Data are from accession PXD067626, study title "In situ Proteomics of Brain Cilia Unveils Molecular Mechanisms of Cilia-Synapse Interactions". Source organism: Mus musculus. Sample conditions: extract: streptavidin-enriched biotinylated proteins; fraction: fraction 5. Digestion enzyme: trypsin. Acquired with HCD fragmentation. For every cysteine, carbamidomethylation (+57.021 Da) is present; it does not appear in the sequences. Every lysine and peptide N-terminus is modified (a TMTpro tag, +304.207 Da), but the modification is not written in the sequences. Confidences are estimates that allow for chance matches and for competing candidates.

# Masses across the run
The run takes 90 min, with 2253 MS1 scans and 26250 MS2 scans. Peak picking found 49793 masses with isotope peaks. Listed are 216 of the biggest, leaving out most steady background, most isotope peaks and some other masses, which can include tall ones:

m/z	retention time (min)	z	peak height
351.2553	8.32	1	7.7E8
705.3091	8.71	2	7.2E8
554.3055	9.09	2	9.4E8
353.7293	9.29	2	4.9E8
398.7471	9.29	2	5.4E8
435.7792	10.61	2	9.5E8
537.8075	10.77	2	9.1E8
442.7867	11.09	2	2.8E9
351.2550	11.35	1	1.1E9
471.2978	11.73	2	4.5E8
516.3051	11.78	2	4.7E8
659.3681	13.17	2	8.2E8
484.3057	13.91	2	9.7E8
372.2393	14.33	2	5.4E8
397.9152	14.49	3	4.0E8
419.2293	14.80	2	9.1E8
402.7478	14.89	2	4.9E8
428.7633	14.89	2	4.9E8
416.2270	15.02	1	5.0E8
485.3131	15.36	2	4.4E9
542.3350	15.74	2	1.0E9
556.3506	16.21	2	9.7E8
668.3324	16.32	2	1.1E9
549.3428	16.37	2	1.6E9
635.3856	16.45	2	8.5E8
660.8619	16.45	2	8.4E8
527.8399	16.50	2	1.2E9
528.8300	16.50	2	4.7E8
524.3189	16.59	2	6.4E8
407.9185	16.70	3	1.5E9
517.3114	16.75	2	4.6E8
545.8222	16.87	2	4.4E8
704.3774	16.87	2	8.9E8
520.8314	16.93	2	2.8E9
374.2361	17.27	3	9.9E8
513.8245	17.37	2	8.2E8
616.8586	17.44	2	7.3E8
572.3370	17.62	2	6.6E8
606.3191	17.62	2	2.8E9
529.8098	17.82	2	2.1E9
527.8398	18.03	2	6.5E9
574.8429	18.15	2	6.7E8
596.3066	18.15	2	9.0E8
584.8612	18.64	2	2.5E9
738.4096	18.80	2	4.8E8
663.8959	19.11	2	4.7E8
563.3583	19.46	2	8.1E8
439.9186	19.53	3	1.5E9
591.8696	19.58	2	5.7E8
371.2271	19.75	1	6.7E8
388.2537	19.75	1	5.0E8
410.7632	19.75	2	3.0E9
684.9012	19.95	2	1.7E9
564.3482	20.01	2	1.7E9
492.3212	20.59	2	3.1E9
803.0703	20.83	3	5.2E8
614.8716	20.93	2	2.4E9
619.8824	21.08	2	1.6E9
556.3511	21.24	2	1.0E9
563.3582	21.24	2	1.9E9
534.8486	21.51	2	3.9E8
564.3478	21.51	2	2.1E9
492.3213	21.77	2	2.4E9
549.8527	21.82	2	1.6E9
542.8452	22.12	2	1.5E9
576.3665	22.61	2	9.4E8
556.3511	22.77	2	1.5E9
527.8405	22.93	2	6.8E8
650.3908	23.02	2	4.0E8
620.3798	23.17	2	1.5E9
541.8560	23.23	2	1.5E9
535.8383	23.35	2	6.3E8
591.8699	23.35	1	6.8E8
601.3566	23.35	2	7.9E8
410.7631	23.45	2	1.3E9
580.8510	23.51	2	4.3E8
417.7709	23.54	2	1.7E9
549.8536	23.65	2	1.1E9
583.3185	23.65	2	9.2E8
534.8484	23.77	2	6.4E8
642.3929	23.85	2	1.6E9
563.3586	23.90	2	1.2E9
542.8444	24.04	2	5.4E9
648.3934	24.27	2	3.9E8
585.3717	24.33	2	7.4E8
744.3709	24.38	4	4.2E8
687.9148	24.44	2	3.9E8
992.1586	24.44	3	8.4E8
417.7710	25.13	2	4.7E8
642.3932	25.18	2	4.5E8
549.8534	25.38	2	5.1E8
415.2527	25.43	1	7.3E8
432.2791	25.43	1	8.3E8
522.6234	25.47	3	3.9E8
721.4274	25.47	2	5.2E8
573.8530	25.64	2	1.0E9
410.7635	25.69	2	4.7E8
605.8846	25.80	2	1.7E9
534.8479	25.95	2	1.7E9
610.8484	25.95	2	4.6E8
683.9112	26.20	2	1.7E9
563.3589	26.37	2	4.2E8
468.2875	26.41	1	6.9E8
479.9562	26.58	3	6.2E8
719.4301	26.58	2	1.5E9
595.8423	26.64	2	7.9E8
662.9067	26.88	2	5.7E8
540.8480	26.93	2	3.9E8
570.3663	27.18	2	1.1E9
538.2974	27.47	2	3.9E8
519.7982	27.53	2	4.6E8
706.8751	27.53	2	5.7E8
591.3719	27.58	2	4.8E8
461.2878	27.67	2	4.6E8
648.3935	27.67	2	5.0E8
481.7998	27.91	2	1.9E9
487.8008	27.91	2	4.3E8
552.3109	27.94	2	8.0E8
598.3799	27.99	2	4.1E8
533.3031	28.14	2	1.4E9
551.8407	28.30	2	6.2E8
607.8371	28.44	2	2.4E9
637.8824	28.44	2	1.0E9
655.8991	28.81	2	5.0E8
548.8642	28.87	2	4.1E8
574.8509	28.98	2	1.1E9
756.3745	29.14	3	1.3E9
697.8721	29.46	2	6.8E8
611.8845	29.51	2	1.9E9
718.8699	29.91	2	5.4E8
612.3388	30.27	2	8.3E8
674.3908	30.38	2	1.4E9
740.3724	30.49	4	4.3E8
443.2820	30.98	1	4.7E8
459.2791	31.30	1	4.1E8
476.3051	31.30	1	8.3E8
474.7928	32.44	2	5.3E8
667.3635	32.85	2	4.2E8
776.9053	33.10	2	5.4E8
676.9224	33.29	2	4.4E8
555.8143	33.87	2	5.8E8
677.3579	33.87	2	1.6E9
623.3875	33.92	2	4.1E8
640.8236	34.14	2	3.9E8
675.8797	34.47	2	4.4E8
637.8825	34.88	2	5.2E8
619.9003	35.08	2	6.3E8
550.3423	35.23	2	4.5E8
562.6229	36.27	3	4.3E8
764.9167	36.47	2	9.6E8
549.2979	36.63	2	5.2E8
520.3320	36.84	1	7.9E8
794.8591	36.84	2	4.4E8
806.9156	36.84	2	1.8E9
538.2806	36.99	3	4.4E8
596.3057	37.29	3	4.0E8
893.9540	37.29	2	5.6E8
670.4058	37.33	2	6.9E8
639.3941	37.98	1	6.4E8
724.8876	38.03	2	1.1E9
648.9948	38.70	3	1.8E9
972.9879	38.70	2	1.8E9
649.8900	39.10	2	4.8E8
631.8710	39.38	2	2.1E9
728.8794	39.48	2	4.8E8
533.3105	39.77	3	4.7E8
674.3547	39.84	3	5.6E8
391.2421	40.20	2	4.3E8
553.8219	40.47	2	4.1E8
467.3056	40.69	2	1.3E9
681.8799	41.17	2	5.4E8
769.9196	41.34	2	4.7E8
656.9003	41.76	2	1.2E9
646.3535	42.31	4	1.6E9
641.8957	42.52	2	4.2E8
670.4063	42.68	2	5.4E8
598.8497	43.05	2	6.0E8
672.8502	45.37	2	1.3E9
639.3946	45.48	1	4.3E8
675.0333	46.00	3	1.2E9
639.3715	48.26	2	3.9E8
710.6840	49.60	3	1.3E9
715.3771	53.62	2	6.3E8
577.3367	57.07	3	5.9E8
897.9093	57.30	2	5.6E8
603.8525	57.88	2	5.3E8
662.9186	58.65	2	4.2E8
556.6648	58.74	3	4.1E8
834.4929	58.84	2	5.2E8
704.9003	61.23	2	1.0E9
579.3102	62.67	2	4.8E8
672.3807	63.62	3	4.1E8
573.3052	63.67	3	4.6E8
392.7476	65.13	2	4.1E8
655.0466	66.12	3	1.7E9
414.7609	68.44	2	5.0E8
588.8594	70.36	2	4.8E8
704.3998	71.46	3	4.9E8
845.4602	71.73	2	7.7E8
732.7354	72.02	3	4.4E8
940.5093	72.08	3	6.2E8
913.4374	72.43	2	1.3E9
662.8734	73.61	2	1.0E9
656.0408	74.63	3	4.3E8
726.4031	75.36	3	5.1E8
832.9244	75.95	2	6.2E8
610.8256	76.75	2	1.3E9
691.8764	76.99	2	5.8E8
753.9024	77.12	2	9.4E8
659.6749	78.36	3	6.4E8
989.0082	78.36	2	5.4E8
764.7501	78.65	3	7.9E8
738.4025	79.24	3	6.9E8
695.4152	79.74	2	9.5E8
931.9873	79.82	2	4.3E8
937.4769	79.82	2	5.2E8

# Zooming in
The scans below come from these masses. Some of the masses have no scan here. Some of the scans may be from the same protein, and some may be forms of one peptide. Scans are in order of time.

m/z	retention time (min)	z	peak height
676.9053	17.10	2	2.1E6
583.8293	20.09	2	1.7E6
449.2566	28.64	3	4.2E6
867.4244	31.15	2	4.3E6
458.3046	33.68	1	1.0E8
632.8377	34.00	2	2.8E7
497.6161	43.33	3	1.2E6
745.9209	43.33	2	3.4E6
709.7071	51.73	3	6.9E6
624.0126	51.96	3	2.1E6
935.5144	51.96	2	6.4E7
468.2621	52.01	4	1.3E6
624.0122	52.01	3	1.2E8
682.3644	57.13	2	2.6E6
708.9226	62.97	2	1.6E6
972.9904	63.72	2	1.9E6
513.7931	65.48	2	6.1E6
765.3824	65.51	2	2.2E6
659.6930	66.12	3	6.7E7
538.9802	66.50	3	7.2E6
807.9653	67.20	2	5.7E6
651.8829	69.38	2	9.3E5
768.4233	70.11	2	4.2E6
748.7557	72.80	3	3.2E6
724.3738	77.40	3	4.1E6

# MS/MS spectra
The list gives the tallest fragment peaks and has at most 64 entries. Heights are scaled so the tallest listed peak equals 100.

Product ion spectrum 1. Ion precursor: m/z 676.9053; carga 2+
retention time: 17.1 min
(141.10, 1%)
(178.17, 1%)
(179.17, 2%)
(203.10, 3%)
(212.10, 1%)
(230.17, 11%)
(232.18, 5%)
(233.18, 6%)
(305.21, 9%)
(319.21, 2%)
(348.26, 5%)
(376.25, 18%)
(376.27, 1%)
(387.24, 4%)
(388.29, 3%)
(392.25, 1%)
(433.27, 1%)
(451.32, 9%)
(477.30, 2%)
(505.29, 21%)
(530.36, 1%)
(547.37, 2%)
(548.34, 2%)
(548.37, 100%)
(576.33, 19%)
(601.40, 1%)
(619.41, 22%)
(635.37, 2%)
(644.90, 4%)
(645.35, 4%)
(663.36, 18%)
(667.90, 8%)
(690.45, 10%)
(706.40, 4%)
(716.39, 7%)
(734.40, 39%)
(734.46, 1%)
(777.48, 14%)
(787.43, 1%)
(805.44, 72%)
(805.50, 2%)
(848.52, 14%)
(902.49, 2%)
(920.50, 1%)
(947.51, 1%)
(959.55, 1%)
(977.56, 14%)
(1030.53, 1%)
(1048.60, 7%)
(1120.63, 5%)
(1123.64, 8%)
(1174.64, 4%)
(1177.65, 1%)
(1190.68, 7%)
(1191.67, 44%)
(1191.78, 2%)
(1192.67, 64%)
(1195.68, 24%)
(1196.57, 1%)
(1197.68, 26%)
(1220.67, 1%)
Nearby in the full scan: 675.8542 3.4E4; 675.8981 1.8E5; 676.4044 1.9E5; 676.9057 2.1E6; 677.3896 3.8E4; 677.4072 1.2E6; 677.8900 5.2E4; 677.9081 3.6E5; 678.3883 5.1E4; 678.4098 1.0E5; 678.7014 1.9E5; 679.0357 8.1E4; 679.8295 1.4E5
Assigned peaks: [(451.32, "y1"), (548.37, "y2"), (619.41, "y3"), (777.48, "y5"), (848.52, "y6"), (977.56, "y7"), (376.25, "b1"), (505.29, "b2"), (576.33, "b3"), (734.40, "b5"), (805.44, "b6"), (902.49, "b7"), (530.36, "y2-H2O"), (601.40, "y3-H2O"), (959.55, "y7-H2O"), (716.39, "b5-H2O"), (787.43, "b6-H2O"), (348.26, "a1"), (477.30, "a2"), (706.40, "a5"), (667.90, "precursor-H2O^2"), (305.21, "tag ion")]
Suggested sequence: AEAASAPK
Assignment confidence: 0.75

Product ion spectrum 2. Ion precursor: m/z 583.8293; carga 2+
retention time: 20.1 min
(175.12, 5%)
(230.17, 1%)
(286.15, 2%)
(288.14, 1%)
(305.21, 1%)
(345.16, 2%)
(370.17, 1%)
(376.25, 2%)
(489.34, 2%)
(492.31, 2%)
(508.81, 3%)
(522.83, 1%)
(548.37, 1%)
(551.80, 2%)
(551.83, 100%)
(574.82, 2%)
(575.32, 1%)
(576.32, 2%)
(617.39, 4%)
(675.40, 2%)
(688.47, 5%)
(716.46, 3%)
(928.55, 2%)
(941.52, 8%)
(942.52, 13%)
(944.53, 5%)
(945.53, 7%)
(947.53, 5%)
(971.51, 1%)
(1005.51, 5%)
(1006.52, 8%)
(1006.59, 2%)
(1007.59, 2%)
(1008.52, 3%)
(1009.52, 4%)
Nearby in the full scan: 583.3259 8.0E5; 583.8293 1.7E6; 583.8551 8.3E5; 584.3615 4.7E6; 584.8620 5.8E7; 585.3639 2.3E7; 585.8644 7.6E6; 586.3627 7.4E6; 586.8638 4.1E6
Assigned peaks: [(175.12, "y1"), (376.25, "b1"), (489.34, "b2"), (617.39, "b3"), (716.46, "b4"), (286.15, "y2-H2O"), (928.55, "b6-CH4SO"), (688.47, "a4"), (551.83, "precursor-CH4SO^2"), (574.82, "precursor-H2O^2"), (575.32, "precursor-NH3^2"), (305.21, "tag ion")]
Suggested sequence: ALQVM[Oxidation]ER
Assignment confidence: 0.90
Source protein: Small ribosomal subunit protein mS27 (Mrps27, Q8BK72)

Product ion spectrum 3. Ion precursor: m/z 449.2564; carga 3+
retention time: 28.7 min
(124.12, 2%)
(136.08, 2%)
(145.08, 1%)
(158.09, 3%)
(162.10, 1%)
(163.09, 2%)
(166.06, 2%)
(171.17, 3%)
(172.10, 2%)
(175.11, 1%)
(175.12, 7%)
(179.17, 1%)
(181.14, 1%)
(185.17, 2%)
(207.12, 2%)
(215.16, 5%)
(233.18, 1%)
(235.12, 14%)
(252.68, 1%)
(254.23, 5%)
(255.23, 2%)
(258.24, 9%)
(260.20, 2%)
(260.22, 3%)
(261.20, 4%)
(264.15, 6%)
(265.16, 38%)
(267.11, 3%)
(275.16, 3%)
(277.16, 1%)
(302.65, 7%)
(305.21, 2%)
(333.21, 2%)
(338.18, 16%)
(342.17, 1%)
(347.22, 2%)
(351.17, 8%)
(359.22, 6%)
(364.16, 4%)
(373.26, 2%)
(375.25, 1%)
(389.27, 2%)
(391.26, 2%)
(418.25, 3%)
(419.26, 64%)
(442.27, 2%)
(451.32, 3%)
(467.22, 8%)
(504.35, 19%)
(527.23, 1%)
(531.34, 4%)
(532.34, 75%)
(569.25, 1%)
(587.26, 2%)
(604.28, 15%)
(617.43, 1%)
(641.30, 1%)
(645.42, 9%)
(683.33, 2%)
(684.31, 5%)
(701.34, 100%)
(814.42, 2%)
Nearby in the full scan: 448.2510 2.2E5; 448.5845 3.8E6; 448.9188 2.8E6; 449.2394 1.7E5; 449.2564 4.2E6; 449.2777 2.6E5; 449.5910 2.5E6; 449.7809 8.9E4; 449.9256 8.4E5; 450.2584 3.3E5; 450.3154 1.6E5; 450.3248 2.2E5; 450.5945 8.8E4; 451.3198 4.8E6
Assigned peaks: [(175.12, "y1"), (338.18, "y2"), (467.22, "y3"), (604.28, "y4"), (302.65, "y4^2"), (701.34, "y5"), (351.17, "y5^2"), (814.42, "y6"), (419.26, "b1"), (532.34, "b2"), (645.42, "b3"), (158.09, "y1-NH3"), (587.26, "y4-NH3"), (683.33, "y5-H2O"), (684.31, "y5-NH3"), (342.17, "y5-H2O^2"), (391.26, "a1"), (504.35, "a2"), (617.43, "a3"), (207.12, "int PH-CO"), (235.12, "int PH"), (267.11, "int HE"), (364.16, "int PHE"), (527.23, "int PHEY"), (136.08, "immonium Y"), (305.21, "tag ion")]
Suggested sequence: NIIPHEYR
Assignment confidence: 0.99
Source protein: Exonuclease 3'-5' domain-containing protein 2 (Exd2, Q8VEG4)

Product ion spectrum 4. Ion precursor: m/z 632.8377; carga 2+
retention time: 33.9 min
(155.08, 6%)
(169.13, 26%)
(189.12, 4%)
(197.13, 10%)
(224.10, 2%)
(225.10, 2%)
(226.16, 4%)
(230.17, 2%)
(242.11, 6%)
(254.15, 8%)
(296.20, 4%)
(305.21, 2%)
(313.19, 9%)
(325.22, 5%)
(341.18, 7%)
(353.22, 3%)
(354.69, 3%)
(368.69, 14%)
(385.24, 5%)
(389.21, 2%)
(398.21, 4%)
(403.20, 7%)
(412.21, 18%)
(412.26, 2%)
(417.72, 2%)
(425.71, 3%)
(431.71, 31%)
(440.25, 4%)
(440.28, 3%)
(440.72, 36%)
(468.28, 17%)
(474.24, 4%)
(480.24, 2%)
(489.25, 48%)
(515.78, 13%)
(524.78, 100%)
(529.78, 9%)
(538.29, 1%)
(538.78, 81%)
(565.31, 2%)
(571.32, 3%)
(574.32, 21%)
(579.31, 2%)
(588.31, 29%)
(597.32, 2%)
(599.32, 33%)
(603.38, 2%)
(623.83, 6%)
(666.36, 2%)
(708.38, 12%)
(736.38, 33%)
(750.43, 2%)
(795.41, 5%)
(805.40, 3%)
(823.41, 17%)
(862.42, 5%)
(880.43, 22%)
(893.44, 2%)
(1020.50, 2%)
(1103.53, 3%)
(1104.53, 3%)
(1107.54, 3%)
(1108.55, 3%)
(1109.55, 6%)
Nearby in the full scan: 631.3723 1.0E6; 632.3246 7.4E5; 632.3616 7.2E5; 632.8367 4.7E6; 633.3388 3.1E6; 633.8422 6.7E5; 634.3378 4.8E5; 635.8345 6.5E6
Assigned peaks: [(189.12, "y2"), (385.24, "y4"), (666.36, "y7"), (468.28, "b1"), (599.32, "b2"), (736.38, "b3"), (823.41, "b4"), (412.21, "b4^2"), (880.43, "b5"), (440.72, "b5^2"), (489.25, "b6^2"), (538.78, "b7^2"), (588.31, "b8^2"), (805.40, "b4-H2O"), (403.20, "b4-H2O^2"), (862.42, "b5-H2O"), (431.71, "b5-H2O^2"), (480.24, "b6-H2O^2"), (529.78, "b7-H2O^2"), (579.31, "b8-H2O^2"), (440.28, "a1"), (571.32, "a2"), (708.38, "a3"), (795.41, "a4"), (623.83, "precursor-H2O^2"), (155.08, "int GP"), (169.13, "int PV-CO"), (197.13, "int PV"), (224.10, "int SGP-H2O"), (225.10, "int HS"), (242.11, "int SGP"), (254.15, "int GPV"), (296.20, "int PVV"), (341.18, "int SGPV"), (353.22, "int GPVV"), (305.21, "tag ion")]
Suggested sequence: YMHSGPVVA
Assignment confidence: 0.99
Source protein: Nucleoside diphosphate kinase A (Nme1, P15532)

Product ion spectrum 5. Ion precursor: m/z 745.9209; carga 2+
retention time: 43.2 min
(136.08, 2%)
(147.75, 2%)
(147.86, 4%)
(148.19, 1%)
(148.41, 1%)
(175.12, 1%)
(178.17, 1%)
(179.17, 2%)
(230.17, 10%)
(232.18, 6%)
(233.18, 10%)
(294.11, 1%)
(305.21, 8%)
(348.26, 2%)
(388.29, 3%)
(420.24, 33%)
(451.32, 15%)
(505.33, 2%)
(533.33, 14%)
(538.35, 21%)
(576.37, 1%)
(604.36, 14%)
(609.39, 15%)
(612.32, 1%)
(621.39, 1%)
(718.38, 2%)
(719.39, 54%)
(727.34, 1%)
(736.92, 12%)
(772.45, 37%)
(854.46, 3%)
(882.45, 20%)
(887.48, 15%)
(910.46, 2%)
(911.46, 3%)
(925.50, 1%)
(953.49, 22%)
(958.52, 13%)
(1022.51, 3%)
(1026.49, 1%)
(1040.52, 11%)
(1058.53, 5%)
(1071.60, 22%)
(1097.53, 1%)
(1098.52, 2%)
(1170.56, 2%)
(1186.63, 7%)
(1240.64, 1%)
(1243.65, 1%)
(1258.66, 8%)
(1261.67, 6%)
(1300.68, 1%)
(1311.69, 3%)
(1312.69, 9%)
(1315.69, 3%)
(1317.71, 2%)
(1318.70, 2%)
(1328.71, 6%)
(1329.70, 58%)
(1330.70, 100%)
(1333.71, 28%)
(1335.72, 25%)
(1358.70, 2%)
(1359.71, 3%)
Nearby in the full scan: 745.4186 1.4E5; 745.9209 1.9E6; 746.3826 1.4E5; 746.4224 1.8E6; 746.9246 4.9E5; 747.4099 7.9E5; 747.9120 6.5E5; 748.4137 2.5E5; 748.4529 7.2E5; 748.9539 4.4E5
Assigned peaks: [(451.32, "y1"), (538.35, "y2"), (609.39, "y3"), (772.45, "y4"), (887.48, "y5"), (958.52, "y6"), (1071.60, "y7"), (420.24, "b1"), (533.33, "b2"), (604.36, "b3"), (719.39, "b4"), (882.45, "b5"), (953.49, "b6"), (1040.52, "b7"), (1022.51, "b7-H2O"), (505.33, "a2"), (576.37, "a3"), (854.46, "a5"), (925.50, "a6"), (736.92, "precursor-H2O^2"), (136.08, "immonium Y"), (305.21, "tag ion")]
Suggested sequence: DLADYASK
Assignment confidence: 0.99
Source protein: Ubiquitin conjugation factor E4 (Ube4a, G3X9Y5)

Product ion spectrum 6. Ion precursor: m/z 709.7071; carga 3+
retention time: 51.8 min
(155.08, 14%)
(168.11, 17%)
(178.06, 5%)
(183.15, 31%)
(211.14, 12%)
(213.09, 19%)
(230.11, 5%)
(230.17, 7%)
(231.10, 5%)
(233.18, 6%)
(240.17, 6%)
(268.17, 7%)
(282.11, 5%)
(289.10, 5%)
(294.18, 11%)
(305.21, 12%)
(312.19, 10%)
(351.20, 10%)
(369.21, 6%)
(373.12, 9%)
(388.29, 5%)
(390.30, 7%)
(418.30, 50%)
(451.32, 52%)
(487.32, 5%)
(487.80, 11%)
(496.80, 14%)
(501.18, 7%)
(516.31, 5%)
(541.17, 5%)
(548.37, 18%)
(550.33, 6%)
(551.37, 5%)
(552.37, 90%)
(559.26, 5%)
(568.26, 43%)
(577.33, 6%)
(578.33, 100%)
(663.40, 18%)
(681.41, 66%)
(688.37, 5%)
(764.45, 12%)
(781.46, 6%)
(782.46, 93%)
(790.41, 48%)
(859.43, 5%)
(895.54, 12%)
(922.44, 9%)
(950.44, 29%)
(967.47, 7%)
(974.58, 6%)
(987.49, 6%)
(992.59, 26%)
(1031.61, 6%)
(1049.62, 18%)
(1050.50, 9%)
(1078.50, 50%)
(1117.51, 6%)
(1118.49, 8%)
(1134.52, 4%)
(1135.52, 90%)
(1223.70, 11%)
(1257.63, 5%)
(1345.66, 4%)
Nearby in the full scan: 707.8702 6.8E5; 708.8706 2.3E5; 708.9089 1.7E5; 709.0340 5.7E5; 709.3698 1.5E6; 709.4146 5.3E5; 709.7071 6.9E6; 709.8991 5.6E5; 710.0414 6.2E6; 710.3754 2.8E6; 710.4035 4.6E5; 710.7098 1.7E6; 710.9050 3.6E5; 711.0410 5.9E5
Assigned peaks: [(451.32, "y1"), (552.37, "y2"), (681.41, "y3"), (782.46, "y4"), (895.54, "y5"), (992.59, "y6"), (496.80, "y6^2"), (1049.62, "y7"), (418.30, "b1"), (578.33, "b2"), (790.41, "b4"), (950.44, "b5"), (1078.50, "b6"), (1135.52, "b7"), (1345.66, "b9"), (663.40, "y3-H2O"), (764.45, "y4-H2O"), (974.58, "y6-H2O"), (487.80, "y6-H2O^2"), (1031.61, "y7-H2O"), (516.31, "y7-H2O^2"), (1117.51, "b7-H2O"), (1118.49, "b7-NH3"), (390.30, "a1"), (550.33, "a2"), (922.44, "a5"), (1050.50, "a6"), (155.08, "int GP"), (183.15, "int PL-CO"), (211.14, "int PL"), (213.09, "int PD"), (231.10, "int TE"), (268.17, "int GPL"), (289.10, "int CQ"), (294.18, "int PLT-H2O"), (312.19, "int PLT"), (369.21, "int GPLT"), (373.12, "int CPD"), (501.18, "int PDCQ"), (305.21, "tag ion")]
Suggested sequence: ICPDCQGPLTETK
Assignment confidence: 0.99
Source protein: Probable proline--tRNA ligase, mitochondrial (Pars2, Q8CFI5)

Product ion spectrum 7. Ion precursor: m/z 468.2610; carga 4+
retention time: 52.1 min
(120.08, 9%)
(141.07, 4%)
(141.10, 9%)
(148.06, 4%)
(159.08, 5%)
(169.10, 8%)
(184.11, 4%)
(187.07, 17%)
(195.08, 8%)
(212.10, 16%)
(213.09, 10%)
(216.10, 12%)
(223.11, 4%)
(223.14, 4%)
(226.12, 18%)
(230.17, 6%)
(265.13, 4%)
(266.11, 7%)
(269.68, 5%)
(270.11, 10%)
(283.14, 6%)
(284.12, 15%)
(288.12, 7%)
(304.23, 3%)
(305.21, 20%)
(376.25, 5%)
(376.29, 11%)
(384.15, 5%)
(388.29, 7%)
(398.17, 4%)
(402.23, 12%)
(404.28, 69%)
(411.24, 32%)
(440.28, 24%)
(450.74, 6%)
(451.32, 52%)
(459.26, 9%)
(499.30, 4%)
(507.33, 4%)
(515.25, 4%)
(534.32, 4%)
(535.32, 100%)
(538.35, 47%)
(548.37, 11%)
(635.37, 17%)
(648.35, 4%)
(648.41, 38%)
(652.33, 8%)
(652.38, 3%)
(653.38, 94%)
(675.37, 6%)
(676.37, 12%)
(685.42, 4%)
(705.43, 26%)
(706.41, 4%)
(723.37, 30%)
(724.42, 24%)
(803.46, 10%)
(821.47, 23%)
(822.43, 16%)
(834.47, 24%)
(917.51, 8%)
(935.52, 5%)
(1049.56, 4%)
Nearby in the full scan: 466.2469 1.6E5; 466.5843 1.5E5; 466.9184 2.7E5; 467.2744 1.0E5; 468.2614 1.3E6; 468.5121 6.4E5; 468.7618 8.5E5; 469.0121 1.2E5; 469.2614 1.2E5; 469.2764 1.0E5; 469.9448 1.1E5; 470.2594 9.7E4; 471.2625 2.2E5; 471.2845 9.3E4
Assigned peaks: [(451.32, "y1"), (538.35, "y2"), (269.68, "y2^2"), (653.38, "y3"), (724.42, "y4"), (821.47, "y5"), (411.24, "y5^2"), (404.28, "b1"), (535.32, "b2"), (648.41, "b3"), (705.43, "b4"), (834.47, "b5"), (935.52, "b6"), (1049.56, "b7"), (635.37, "y3-H2O"), (706.41, "y4-H2O"), (803.46, "y5-H2O"), (402.23, "y5-H2O^2"), (459.26, "y6-H2O^2"), (917.51, "b6-H2O"), (376.29, "a1"), (507.33, "a2"), (141.10, "int PA-CO"), (159.08, "int GE-CO"), (169.10, "int PA"), (184.11, "int NP-CO"), (187.07, "int GE"), (212.10, "int NP"), (216.10, "int TN"), (270.11, "int GET-H2O"), (283.14, "int NPA"), (284.12, "int PAD"), (288.12, "int GET"), (398.17, "int NPAD"), (305.21, "tag ion")]
Suggested sequence: VMLGETNPADSK
Assignment confidence: 0.99
Source protein: Nucleoside diphosphate kinase A (Nme1, P15532) (or a close relative)

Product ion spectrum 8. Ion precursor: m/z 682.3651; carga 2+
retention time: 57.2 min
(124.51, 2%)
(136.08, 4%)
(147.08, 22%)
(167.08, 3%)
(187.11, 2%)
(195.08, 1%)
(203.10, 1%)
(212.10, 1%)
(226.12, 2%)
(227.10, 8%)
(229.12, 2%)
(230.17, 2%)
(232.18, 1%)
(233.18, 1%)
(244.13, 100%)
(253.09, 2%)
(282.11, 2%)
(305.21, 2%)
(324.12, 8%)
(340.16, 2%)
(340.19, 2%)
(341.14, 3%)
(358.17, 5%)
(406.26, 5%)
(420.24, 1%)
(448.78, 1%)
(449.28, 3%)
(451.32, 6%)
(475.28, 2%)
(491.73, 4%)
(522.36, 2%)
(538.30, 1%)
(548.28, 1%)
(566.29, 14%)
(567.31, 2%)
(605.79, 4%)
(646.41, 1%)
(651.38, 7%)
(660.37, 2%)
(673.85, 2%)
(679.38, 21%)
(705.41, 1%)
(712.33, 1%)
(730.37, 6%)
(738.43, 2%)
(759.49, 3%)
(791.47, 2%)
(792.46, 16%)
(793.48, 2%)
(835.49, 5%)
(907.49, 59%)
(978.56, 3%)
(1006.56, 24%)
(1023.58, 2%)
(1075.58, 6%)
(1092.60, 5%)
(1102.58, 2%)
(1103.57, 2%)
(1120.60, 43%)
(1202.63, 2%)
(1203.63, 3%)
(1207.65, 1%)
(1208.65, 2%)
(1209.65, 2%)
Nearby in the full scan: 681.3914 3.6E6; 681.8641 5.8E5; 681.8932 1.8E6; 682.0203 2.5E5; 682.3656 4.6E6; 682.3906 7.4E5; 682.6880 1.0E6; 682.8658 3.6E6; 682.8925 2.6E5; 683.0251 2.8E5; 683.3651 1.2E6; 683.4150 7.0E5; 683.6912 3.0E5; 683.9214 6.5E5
Assigned peaks: [(147.08, "y1"), (244.13, "y2"), (358.17, "y3"), (406.26, "b1"), (566.29, "b2"), (679.38, "b3"), (792.46, "b4"), (907.49, "b5"), (1006.56, "b6"), (1120.60, "b7"), (226.12, "y2-H2O"), (227.10, "y2-NH3"), (340.16, "y3-H2O"), (341.14, "y3-NH3"), (548.28, "b2-H2O"), (1102.58, "b7-H2O"), (1103.57, "b7-NH3"), (538.30, "a2"), (651.38, "a3"), (978.56, "a6"), (1092.60, "a7"), (673.85, "precursor-NH3^2"), (212.10, "int NP"), (229.12, "int LD"), (305.21, "tag ion")]
Suggested sequence: TCILDVNPQ
Assignment confidence: 0.99
Source protein: Protein PALS2 (Pals2, Q9JLB0)

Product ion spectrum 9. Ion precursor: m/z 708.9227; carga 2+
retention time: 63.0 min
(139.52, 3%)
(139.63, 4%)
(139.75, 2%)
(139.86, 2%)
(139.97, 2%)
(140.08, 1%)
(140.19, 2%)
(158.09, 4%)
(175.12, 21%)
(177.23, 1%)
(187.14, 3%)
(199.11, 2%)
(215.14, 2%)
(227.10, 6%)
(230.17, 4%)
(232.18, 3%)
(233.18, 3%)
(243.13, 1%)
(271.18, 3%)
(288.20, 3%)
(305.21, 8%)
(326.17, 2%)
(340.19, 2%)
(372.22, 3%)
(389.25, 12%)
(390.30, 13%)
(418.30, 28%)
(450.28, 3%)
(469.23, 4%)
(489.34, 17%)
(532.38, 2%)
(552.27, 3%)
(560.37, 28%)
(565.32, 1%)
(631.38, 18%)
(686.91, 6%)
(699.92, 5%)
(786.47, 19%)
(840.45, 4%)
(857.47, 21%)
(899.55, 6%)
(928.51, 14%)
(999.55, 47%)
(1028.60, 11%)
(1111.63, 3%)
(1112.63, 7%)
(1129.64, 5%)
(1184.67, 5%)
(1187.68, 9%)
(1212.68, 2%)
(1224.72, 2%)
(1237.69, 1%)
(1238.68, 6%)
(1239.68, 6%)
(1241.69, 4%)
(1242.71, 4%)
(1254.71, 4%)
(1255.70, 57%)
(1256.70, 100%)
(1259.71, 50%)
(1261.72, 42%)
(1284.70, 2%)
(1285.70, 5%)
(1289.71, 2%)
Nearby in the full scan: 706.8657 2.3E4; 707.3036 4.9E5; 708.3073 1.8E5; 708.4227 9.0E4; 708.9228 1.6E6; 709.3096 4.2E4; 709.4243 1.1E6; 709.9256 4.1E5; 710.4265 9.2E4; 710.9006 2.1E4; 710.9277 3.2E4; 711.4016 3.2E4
Assigned peaks: [(175.12, "y1"), (288.20, "y2"), (389.25, "y3"), (631.38, "y5"), (857.47, "y7"), (928.51, "y8"), (999.55, "y9"), (418.30, "b1"), (489.34, "b2"), (560.37, "b3"), (786.47, "b5"), (899.55, "b6"), (1028.60, "b7"), (1129.64, "b8"), (158.09, "y1-NH3"), (271.18, "y2-NH3"), (372.22, "y3-NH3"), (840.45, "y7-NH3"), (1111.63, "b8-H2O"), (1224.72, "b9-H2O"), (390.30, "a1"), (532.38, "a3"), (699.92, "precursor-H2O^2"), (187.14, "int TL-CO"), (199.11, "int PE-CO"), (215.14, "int TL"), (227.10, "int PE"), (243.13, "int EL"), (340.19, "int PEL"), (469.23, "int PELE"), (305.21, "tag ion")]
Suggested sequence: IAAPELETLR
Assignment confidence: 0.99
Source protein: Protein PALS2 (Pals2, Q9JLB0)

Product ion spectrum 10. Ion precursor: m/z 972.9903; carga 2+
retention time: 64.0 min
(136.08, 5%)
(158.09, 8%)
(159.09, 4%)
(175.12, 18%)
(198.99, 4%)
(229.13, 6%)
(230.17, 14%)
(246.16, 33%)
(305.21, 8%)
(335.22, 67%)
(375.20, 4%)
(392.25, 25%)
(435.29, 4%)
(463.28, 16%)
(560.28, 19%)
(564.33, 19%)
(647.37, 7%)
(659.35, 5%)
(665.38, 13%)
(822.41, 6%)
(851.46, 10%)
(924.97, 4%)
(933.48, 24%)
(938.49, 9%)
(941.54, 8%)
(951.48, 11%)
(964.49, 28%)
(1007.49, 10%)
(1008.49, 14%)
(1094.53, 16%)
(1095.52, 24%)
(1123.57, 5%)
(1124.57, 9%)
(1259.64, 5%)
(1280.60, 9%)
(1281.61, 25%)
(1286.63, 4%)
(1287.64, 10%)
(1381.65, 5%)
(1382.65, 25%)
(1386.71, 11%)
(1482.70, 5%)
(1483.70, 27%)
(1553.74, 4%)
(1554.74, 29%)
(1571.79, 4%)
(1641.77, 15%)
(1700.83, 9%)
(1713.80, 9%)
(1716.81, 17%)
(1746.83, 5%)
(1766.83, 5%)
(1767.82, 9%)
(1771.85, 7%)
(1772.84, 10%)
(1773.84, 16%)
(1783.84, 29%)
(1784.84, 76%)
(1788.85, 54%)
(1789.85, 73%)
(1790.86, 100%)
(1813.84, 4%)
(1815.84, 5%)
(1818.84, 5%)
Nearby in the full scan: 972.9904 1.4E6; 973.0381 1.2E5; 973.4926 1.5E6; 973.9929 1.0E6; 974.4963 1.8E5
Assigned peaks: nothing assigned
Suggested sequence: not identified

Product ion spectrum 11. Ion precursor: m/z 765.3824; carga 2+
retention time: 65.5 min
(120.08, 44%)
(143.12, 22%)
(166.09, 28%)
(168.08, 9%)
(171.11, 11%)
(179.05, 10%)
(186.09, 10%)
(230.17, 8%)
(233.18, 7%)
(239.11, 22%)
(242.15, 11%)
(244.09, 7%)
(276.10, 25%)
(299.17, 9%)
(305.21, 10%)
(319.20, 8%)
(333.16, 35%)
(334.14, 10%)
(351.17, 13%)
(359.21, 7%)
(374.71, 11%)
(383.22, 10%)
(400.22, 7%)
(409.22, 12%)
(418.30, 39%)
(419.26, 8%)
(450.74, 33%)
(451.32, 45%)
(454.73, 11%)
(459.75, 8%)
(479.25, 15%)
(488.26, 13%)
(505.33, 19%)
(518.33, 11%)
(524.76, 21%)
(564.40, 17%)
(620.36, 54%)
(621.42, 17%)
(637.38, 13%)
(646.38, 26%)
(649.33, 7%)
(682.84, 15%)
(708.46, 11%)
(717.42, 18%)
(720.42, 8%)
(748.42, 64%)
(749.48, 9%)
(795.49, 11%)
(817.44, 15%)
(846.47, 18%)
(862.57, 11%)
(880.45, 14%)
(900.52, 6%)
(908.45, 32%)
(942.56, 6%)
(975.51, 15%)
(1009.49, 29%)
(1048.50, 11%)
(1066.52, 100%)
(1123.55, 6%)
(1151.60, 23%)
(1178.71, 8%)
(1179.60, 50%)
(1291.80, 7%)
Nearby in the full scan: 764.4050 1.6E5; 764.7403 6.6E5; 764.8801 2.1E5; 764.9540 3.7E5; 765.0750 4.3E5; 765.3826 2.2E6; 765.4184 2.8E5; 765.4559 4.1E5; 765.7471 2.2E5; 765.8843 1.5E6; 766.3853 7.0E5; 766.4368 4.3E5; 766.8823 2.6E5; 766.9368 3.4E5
Assigned peaks: [(166.09, "y1"), (351.17, "y3"), (418.30, "b1"), (505.33, "b2"), (620.36, "b3"), (748.42, "b4"), (908.45, "b5"), (1009.49, "b6"), (1066.52, "b7"), (1179.60, "b8"), (333.16, "y3-H2O"), (334.14, "y3-NH3"), (1048.50, "b7-H2O"), (720.42, "a4"), (880.45, "a5"), (1151.60, "a8"), (143.12, "int GL-CO"), (171.11, "int GL"), (186.09, "int QG"), (242.15, "int LQ"), (244.09, "int DQ"), (299.17, "int GLQ"), (400.22, "int TGLQ"), (120.08, "immonium F"), (305.21, "tag ion")]
Suggested sequence: LSDQCTGLQGF
Assignment confidence: 0.99
Source protein: Tubulin alpha-4A chain (Tuba4a, P68368)

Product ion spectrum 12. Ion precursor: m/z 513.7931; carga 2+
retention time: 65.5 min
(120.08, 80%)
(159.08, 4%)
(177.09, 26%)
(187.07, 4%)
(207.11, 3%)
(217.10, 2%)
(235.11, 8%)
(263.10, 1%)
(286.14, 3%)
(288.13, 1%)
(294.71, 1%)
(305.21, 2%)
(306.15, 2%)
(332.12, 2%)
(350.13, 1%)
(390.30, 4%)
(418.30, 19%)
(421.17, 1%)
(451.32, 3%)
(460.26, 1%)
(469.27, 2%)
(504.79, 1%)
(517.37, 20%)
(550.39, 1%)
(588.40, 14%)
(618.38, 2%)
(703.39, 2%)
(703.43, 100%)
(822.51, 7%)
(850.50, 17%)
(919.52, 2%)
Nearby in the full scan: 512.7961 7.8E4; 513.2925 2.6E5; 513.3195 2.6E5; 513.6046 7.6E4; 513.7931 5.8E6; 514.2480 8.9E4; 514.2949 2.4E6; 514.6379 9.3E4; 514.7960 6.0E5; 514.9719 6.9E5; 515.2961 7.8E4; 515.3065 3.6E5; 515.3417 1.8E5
Assigned peaks: [(177.09, "y2"), (418.30, "b1"), (517.37, "b2"), (588.40, "b3"), (703.43, "b4"), (850.50, "b5"), (159.08, "y2-H2O"), (306.15, "y3-H2O"), (421.17, "y4-H2O"), (919.52, "b6-H2O"), (390.30, "a1"), (822.51, "a5"), (504.79, "precursor-H2O^2"), (187.07, "int AD"), (207.11, "int FS-CO"), (217.10, "int FS-H2O"), (235.11, "int FS"), (263.10, "int DF"), (286.14, "int VAD"), (332.12, "int DFS-H2O"), (350.13, "int DFS"), (120.08, "immonium F"), (305.21, "tag ion")]
Suggested sequence: IVADFSA
Assignment confidence: 0.98
Source protein: GMP synthase [glutamine-hydrolyzing] (Gmps, Q3THK7)

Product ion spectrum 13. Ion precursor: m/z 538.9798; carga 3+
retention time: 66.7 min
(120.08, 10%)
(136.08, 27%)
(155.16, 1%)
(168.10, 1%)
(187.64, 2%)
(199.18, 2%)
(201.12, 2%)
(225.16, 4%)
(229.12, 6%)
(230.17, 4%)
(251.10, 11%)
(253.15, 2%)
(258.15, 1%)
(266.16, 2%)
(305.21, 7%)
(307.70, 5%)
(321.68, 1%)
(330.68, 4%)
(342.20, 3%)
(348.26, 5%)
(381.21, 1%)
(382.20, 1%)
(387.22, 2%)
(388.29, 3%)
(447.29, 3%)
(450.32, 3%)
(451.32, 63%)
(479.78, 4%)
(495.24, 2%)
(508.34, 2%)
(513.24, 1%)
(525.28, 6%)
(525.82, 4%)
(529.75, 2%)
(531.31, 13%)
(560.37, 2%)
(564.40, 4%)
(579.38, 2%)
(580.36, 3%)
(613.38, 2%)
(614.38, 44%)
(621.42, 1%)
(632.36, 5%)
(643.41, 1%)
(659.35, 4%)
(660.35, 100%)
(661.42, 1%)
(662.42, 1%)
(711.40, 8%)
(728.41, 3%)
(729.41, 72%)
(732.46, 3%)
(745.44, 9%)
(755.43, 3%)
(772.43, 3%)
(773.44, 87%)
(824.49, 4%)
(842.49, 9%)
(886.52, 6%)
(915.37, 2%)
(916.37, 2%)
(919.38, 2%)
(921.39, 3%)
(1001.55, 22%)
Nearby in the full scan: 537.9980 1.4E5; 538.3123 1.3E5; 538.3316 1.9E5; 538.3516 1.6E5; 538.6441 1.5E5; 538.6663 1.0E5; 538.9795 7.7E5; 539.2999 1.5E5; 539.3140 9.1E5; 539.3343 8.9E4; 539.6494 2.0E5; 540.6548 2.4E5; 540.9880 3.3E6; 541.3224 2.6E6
Assigned peaks: [(451.32, "y1"), (614.38, "y2"), (307.70, "y2^2"), (729.41, "y3"), (842.49, "y4"), (531.31, "b2"), (660.35, "b3"), (773.44, "b4"), (886.52, "b5"), (1001.55, "b6"), (711.40, "y3-H2O"), (824.49, "y4-H2O"), (755.43, "b4-H2O"), (632.36, "a3"), (745.44, "a4"), (201.12, "int ID-CO"), (229.12, "int ID"), (342.20, "int LID"), (136.08, "immonium Y"), (305.21, "tag ion")]
Suggested sequence: PEELIDYK
Assignment confidence: 0.99
Source protein: a variant or close relative of Nucleoside diphosphate kinase A (Nme1, P15532)

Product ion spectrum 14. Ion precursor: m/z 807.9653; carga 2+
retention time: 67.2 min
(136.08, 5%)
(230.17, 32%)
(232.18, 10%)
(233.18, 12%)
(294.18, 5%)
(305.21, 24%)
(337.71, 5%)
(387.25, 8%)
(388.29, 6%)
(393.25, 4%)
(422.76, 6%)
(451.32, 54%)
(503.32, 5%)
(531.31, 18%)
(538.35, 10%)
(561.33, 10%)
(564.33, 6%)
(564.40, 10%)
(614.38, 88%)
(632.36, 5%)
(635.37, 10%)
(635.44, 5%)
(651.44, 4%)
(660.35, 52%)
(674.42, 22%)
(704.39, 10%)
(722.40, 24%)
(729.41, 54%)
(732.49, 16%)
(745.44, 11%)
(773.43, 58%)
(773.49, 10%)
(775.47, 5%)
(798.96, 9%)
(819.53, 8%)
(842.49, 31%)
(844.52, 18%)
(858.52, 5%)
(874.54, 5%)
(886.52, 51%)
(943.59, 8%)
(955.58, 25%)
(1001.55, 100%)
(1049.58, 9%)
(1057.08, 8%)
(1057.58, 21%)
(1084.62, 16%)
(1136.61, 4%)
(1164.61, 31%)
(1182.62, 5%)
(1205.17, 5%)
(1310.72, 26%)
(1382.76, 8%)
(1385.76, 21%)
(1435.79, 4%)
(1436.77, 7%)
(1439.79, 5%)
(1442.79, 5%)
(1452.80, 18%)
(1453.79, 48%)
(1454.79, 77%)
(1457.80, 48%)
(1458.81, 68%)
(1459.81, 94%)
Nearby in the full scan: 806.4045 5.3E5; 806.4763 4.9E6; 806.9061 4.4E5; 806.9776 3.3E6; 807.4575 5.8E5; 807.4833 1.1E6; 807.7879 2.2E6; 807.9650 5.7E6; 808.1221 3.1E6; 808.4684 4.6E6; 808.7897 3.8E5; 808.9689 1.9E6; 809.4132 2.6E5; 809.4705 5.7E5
The same neutral mass as scan 13, in a different charge state and at about the same time. Shared peaks include that scan's b3, b4, b5, b6, y1, y2, y3 and y4.
Assigned peaks: [(451.32, "y1"), (614.38, "y2"), (729.41, "y3"), (842.49, "y4"), (955.58, "y5"), (1084.62, "y6"), (531.31, "b2"), (660.35, "b3"), (773.43, "b4"), (886.52, "b5"), (1001.55, "b6"), (1164.61, "b7"), (503.32, "a2"), (632.36, "a3"), (745.44, "a4"), (858.52, "a5"), (1136.61, "a7"), (798.96, "precursor-H2O^2"), (136.08, "immonium Y"), (305.21, "tag ion")]
Suggested sequence: PEELIDYK
Assignment confidence: 0.99
Source protein: a variant or close relative of Nucleoside diphosphate kinase A (Nme1, P15532)

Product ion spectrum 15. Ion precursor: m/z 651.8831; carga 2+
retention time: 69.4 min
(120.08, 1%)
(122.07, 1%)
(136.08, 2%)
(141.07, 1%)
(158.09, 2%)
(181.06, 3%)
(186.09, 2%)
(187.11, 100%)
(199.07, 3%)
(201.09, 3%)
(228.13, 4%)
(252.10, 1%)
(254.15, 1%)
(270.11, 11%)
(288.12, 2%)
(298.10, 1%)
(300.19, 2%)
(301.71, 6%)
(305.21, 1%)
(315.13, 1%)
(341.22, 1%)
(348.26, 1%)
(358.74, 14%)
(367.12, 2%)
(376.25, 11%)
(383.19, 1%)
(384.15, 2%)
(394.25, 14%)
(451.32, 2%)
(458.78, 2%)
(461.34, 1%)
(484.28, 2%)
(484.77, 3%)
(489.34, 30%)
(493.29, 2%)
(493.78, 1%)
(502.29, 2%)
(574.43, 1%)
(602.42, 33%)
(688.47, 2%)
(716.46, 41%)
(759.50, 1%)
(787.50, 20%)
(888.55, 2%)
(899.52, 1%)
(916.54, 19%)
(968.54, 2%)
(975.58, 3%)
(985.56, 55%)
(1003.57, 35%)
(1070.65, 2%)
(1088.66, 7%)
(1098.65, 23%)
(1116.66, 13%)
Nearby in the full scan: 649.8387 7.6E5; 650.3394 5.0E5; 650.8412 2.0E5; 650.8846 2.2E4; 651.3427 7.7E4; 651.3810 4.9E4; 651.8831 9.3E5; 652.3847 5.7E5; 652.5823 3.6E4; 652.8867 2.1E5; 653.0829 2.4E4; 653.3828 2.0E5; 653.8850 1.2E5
Assigned peaks: [(187.11, "y2"), (300.19, "y3"), (376.25, "b1"), (489.34, "b2"), (602.42, "b3"), (716.46, "b4"), (787.50, "b5"), (916.54, "b6"), (1003.57, "b7"), (1116.66, "b8"), (899.52, "b6-NH3"), (985.56, "b7-H2O"), (1098.65, "b8-H2O"), (348.26, "a1"), (461.34, "a2"), (574.43, "a3"), (688.47, "a4"), (759.50, "a5"), (888.55, "a6"), (975.58, "a7"), (1088.66, "a8"), (158.09, "int NA-CO"), (186.09, "int NA"), (201.09, "int AE"), (228.13, "int LN"), (270.11, "int AES-H2O"), (288.12, "int AES"), (315.13, "int NAE"), (341.22, "int LLN"), (305.21, "tag ion")]
Suggested sequence: ALLNAESLPA
Assignment confidence: 0.99
Source protein: Exonuclease 3'-5' domain-containing protein 2 (Exd2, Q8VEG4)

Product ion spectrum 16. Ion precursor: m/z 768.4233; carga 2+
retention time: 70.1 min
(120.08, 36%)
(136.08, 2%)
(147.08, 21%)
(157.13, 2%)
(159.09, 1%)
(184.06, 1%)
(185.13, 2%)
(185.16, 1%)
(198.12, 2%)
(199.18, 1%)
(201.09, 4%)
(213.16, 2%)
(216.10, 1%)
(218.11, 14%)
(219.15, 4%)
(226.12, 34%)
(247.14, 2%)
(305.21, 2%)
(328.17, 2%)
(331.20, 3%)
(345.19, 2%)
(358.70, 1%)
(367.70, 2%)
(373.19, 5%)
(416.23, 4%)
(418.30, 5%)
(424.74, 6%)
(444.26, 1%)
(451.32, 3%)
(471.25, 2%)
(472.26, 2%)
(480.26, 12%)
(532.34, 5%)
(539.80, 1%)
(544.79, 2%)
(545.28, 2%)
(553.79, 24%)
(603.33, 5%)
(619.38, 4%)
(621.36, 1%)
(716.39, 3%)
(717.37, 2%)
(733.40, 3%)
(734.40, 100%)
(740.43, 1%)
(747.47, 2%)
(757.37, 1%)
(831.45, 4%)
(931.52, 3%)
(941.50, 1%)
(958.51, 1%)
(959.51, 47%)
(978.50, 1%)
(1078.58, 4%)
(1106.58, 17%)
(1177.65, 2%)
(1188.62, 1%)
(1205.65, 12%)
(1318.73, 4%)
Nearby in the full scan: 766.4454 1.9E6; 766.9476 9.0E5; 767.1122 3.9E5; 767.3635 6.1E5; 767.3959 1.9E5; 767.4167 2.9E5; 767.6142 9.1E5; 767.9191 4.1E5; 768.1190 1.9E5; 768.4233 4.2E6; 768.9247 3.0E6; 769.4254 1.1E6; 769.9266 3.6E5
Assigned peaks: [(147.08, "y1"), (218.11, "y2"), (331.20, "y3"), (418.30, "b1"), (532.34, "b2"), (619.38, "b3"), (734.40, "b4"), (831.45, "b5"), (959.51, "b6"), (1106.58, "b7"), (1205.65, "b8"), (1318.73, "b9"), (201.09, "y2-NH3"), (716.39, "b4-H2O"), (717.37, "b4-NH3"), (941.50, "b6-H2O"), (1188.62, "b8-NH3"), (931.52, "a6"), (1078.58, "a7"), (1177.65, "a8"), (157.13, "int LA-CO"), (185.13, "int LA"), (185.16, "int VL-CO"), (198.12, "int PQ-CO"), (213.16, "int VL"), (219.15, "int FV-CO"), (226.12, "int PQ"), (247.14, "int FV"), (373.19, "int PQF"), (472.26, "int PQFV"), (120.08, "immonium F"), (305.21, "tag ion")]
Suggested sequence: LNSDPQFVLAQ
Assignment confidence: 0.99
Source protein: Bleomycin hydrolase (Blmh, Q8R016)

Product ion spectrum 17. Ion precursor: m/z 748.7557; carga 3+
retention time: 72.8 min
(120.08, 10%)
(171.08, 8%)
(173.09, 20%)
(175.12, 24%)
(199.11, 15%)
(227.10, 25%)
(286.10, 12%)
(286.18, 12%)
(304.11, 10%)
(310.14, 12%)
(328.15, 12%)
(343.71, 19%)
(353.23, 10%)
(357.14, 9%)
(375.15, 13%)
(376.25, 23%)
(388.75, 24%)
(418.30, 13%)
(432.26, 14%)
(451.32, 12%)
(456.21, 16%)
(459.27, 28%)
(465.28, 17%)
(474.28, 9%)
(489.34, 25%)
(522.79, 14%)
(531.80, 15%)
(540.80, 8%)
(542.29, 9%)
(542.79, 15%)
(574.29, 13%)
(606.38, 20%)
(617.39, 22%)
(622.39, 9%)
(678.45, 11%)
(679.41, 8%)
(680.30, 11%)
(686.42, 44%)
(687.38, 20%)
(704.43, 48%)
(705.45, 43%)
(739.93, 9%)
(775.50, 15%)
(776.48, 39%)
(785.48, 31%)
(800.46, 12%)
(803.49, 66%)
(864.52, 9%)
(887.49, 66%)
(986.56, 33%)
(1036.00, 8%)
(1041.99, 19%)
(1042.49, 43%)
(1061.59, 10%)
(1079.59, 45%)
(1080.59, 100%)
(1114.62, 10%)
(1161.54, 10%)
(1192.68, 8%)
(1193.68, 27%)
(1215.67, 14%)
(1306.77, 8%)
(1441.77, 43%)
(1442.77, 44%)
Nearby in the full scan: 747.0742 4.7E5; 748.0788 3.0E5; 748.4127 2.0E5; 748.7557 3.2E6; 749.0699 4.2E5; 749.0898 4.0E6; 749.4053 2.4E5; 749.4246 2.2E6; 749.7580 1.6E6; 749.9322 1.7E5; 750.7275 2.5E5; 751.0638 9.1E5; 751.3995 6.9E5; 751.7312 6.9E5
Assigned peaks: [(175.12, "y1"), (459.27, "y4"), (574.29, "y5"), (687.38, "y6"), (800.46, "y7"), (887.49, "y8"), (986.56, "y9"), (1114.62, "y10"), (1215.67, "y11"), (1441.77, "y13"), (376.25, "b1"), (489.34, "b2"), (617.39, "b3"), (704.43, "b4"), (803.49, "b5"), (686.42, "b4-H2O"), (785.48, "b5-H2O"), (775.50, "a5"), (310.14, "int PET-H2O"), (328.15, "int PET"), (456.21, "int PETQ"), (1442.77, "y13 13C")]
Suggested sequence: ALQSVPETQVSILDNGLR
Assignment confidence: 0.99
Source protein: Cytochrome b-c1 complex subunit 1, mitochondrial (Uqcrc1, Q9CZ13)

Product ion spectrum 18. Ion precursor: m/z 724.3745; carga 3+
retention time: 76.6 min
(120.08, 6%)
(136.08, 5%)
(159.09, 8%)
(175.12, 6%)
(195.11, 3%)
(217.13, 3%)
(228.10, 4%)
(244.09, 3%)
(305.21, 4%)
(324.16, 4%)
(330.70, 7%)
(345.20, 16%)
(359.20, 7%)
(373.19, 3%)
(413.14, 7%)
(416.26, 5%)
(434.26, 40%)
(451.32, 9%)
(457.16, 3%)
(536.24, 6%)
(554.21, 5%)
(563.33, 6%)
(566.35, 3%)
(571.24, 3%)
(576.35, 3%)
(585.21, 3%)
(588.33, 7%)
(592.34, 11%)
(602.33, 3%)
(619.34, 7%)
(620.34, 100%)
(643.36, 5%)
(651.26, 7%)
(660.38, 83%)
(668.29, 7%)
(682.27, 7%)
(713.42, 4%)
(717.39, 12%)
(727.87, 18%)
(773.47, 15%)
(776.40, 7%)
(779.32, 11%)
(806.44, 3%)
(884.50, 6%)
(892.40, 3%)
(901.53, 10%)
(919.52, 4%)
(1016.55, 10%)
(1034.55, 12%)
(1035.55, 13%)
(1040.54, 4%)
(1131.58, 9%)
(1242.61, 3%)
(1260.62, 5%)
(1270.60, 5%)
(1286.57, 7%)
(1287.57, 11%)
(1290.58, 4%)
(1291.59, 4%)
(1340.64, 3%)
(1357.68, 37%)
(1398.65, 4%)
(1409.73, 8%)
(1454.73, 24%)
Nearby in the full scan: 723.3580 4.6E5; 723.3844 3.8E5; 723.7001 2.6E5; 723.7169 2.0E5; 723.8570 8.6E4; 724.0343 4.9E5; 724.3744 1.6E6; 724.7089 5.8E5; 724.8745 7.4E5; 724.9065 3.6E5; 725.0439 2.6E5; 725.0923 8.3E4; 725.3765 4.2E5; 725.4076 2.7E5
Assigned peaks: [(175.12, "y1"), (416.26, "y4"), (563.33, "y5"), (660.38, "y6"), (330.70, "y6^2"), (773.47, "y7"), (901.53, "y8"), (1016.55, "y9"), (1131.58, "y10"), (1260.62, "y11"), (1357.68, "y12"), (1454.73, "y13"), (727.87, "y13^2"), (776.40, "y14^2"), (434.26, "b1"), (620.34, "b2"), (717.39, "b3"), (1040.54, "b6"), (1270.60, "b8"), (1398.65, "b9"), (643.36, "y6-NH3"), (884.50, "y8-NH3"), (1242.61, "y11-H2O"), (1340.64, "y12-NH3"), (602.33, "b2-H2O"), (592.34, "a2"), (195.11, "int PP"), (244.09, "int DQ"), (324.16, "int PPE"), (373.19, "int PFGA"), (457.16, "int PEDD"), (536.24, "int PPPED"), (554.21, "int PPEDD"), (585.21, "int PEDDQ"), (651.26, "int PPPEDD"), (682.27, "int PPEDDQ"), (120.08, "immonium F"), (159.09, "immonium W"), (305.21, "tag ion")]
Suggested sequence: EWPPPEDDQLPFGALR
Assignment confidence: 0.99
Source protein: Exonuclease 3'-5' domain-containing protein 2 (Exd2, Q8VEG4)

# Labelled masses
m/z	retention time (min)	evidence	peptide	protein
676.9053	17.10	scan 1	AEAASAPK (uncertain)	-
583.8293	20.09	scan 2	ALQVM[Oxidation]ER	Mrps27
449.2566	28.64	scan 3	NIIPHEYR	Exd2
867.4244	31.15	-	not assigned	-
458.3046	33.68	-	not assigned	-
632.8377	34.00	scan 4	YMHSGPVVA	Nme1
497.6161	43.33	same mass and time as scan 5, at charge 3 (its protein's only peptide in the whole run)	DLADYASK	Ube4a (rests on one peptide)
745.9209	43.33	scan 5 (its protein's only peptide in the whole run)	DLADYASK	Ube4a (rests on one peptide)
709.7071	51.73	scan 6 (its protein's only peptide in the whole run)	ICPDCQGPLTETK	Pars2 (rests on one peptide)
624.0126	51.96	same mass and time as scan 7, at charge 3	VMLGETNPADSK	Nme1 (or a close relative)
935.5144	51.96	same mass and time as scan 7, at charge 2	VMLGETNPADSK	Nme1 (or a close relative)
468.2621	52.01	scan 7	VMLGETNPADSK	Nme1 (or a close relative)
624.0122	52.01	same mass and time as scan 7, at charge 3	VMLGETNPADSK	Nme1 (or a close relative)
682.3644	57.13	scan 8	TCILDVNPQ	Pals2
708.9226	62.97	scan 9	IAAPELETLR	Pals2
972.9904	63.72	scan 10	not assigned	-
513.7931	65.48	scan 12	IVADFSA	Gmps
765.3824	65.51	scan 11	LSDQCTGLQGF	Tuba4a
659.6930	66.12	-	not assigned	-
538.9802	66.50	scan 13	PEELIDYK	a variant or close relative of Nme1
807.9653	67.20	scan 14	PEELIDYK	a variant or close relative of Nme1
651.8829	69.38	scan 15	ALLNAESLPA	Exd2
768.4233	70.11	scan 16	LNSDPQFVLAQ	Blmh
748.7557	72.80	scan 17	ALQSVPETQVSILDNGLR	Uqcrc1
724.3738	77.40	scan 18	EWPPPEDDQLPFGALR	Exd2

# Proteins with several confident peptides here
- Scans 3, 15 and 18: 3 peptides of Exonuclease 3'-5' domain-containing protein 2 (Exd2, Q8VEG4). These scans cover residues 78-93, 462-469 and 537-546 of its 650 residues.
- Scans 4, 7, 13 and 14: 3 peptides of Nucleoside diphosphate kinase A (Nme1, P15532) or of its close relatives.
- Scans 8 and 9: 2 peptides of Protein PALS2 (Pals2, Q9JLB0). These scans cover residues 444-452 and 469-478 of its 553 residues.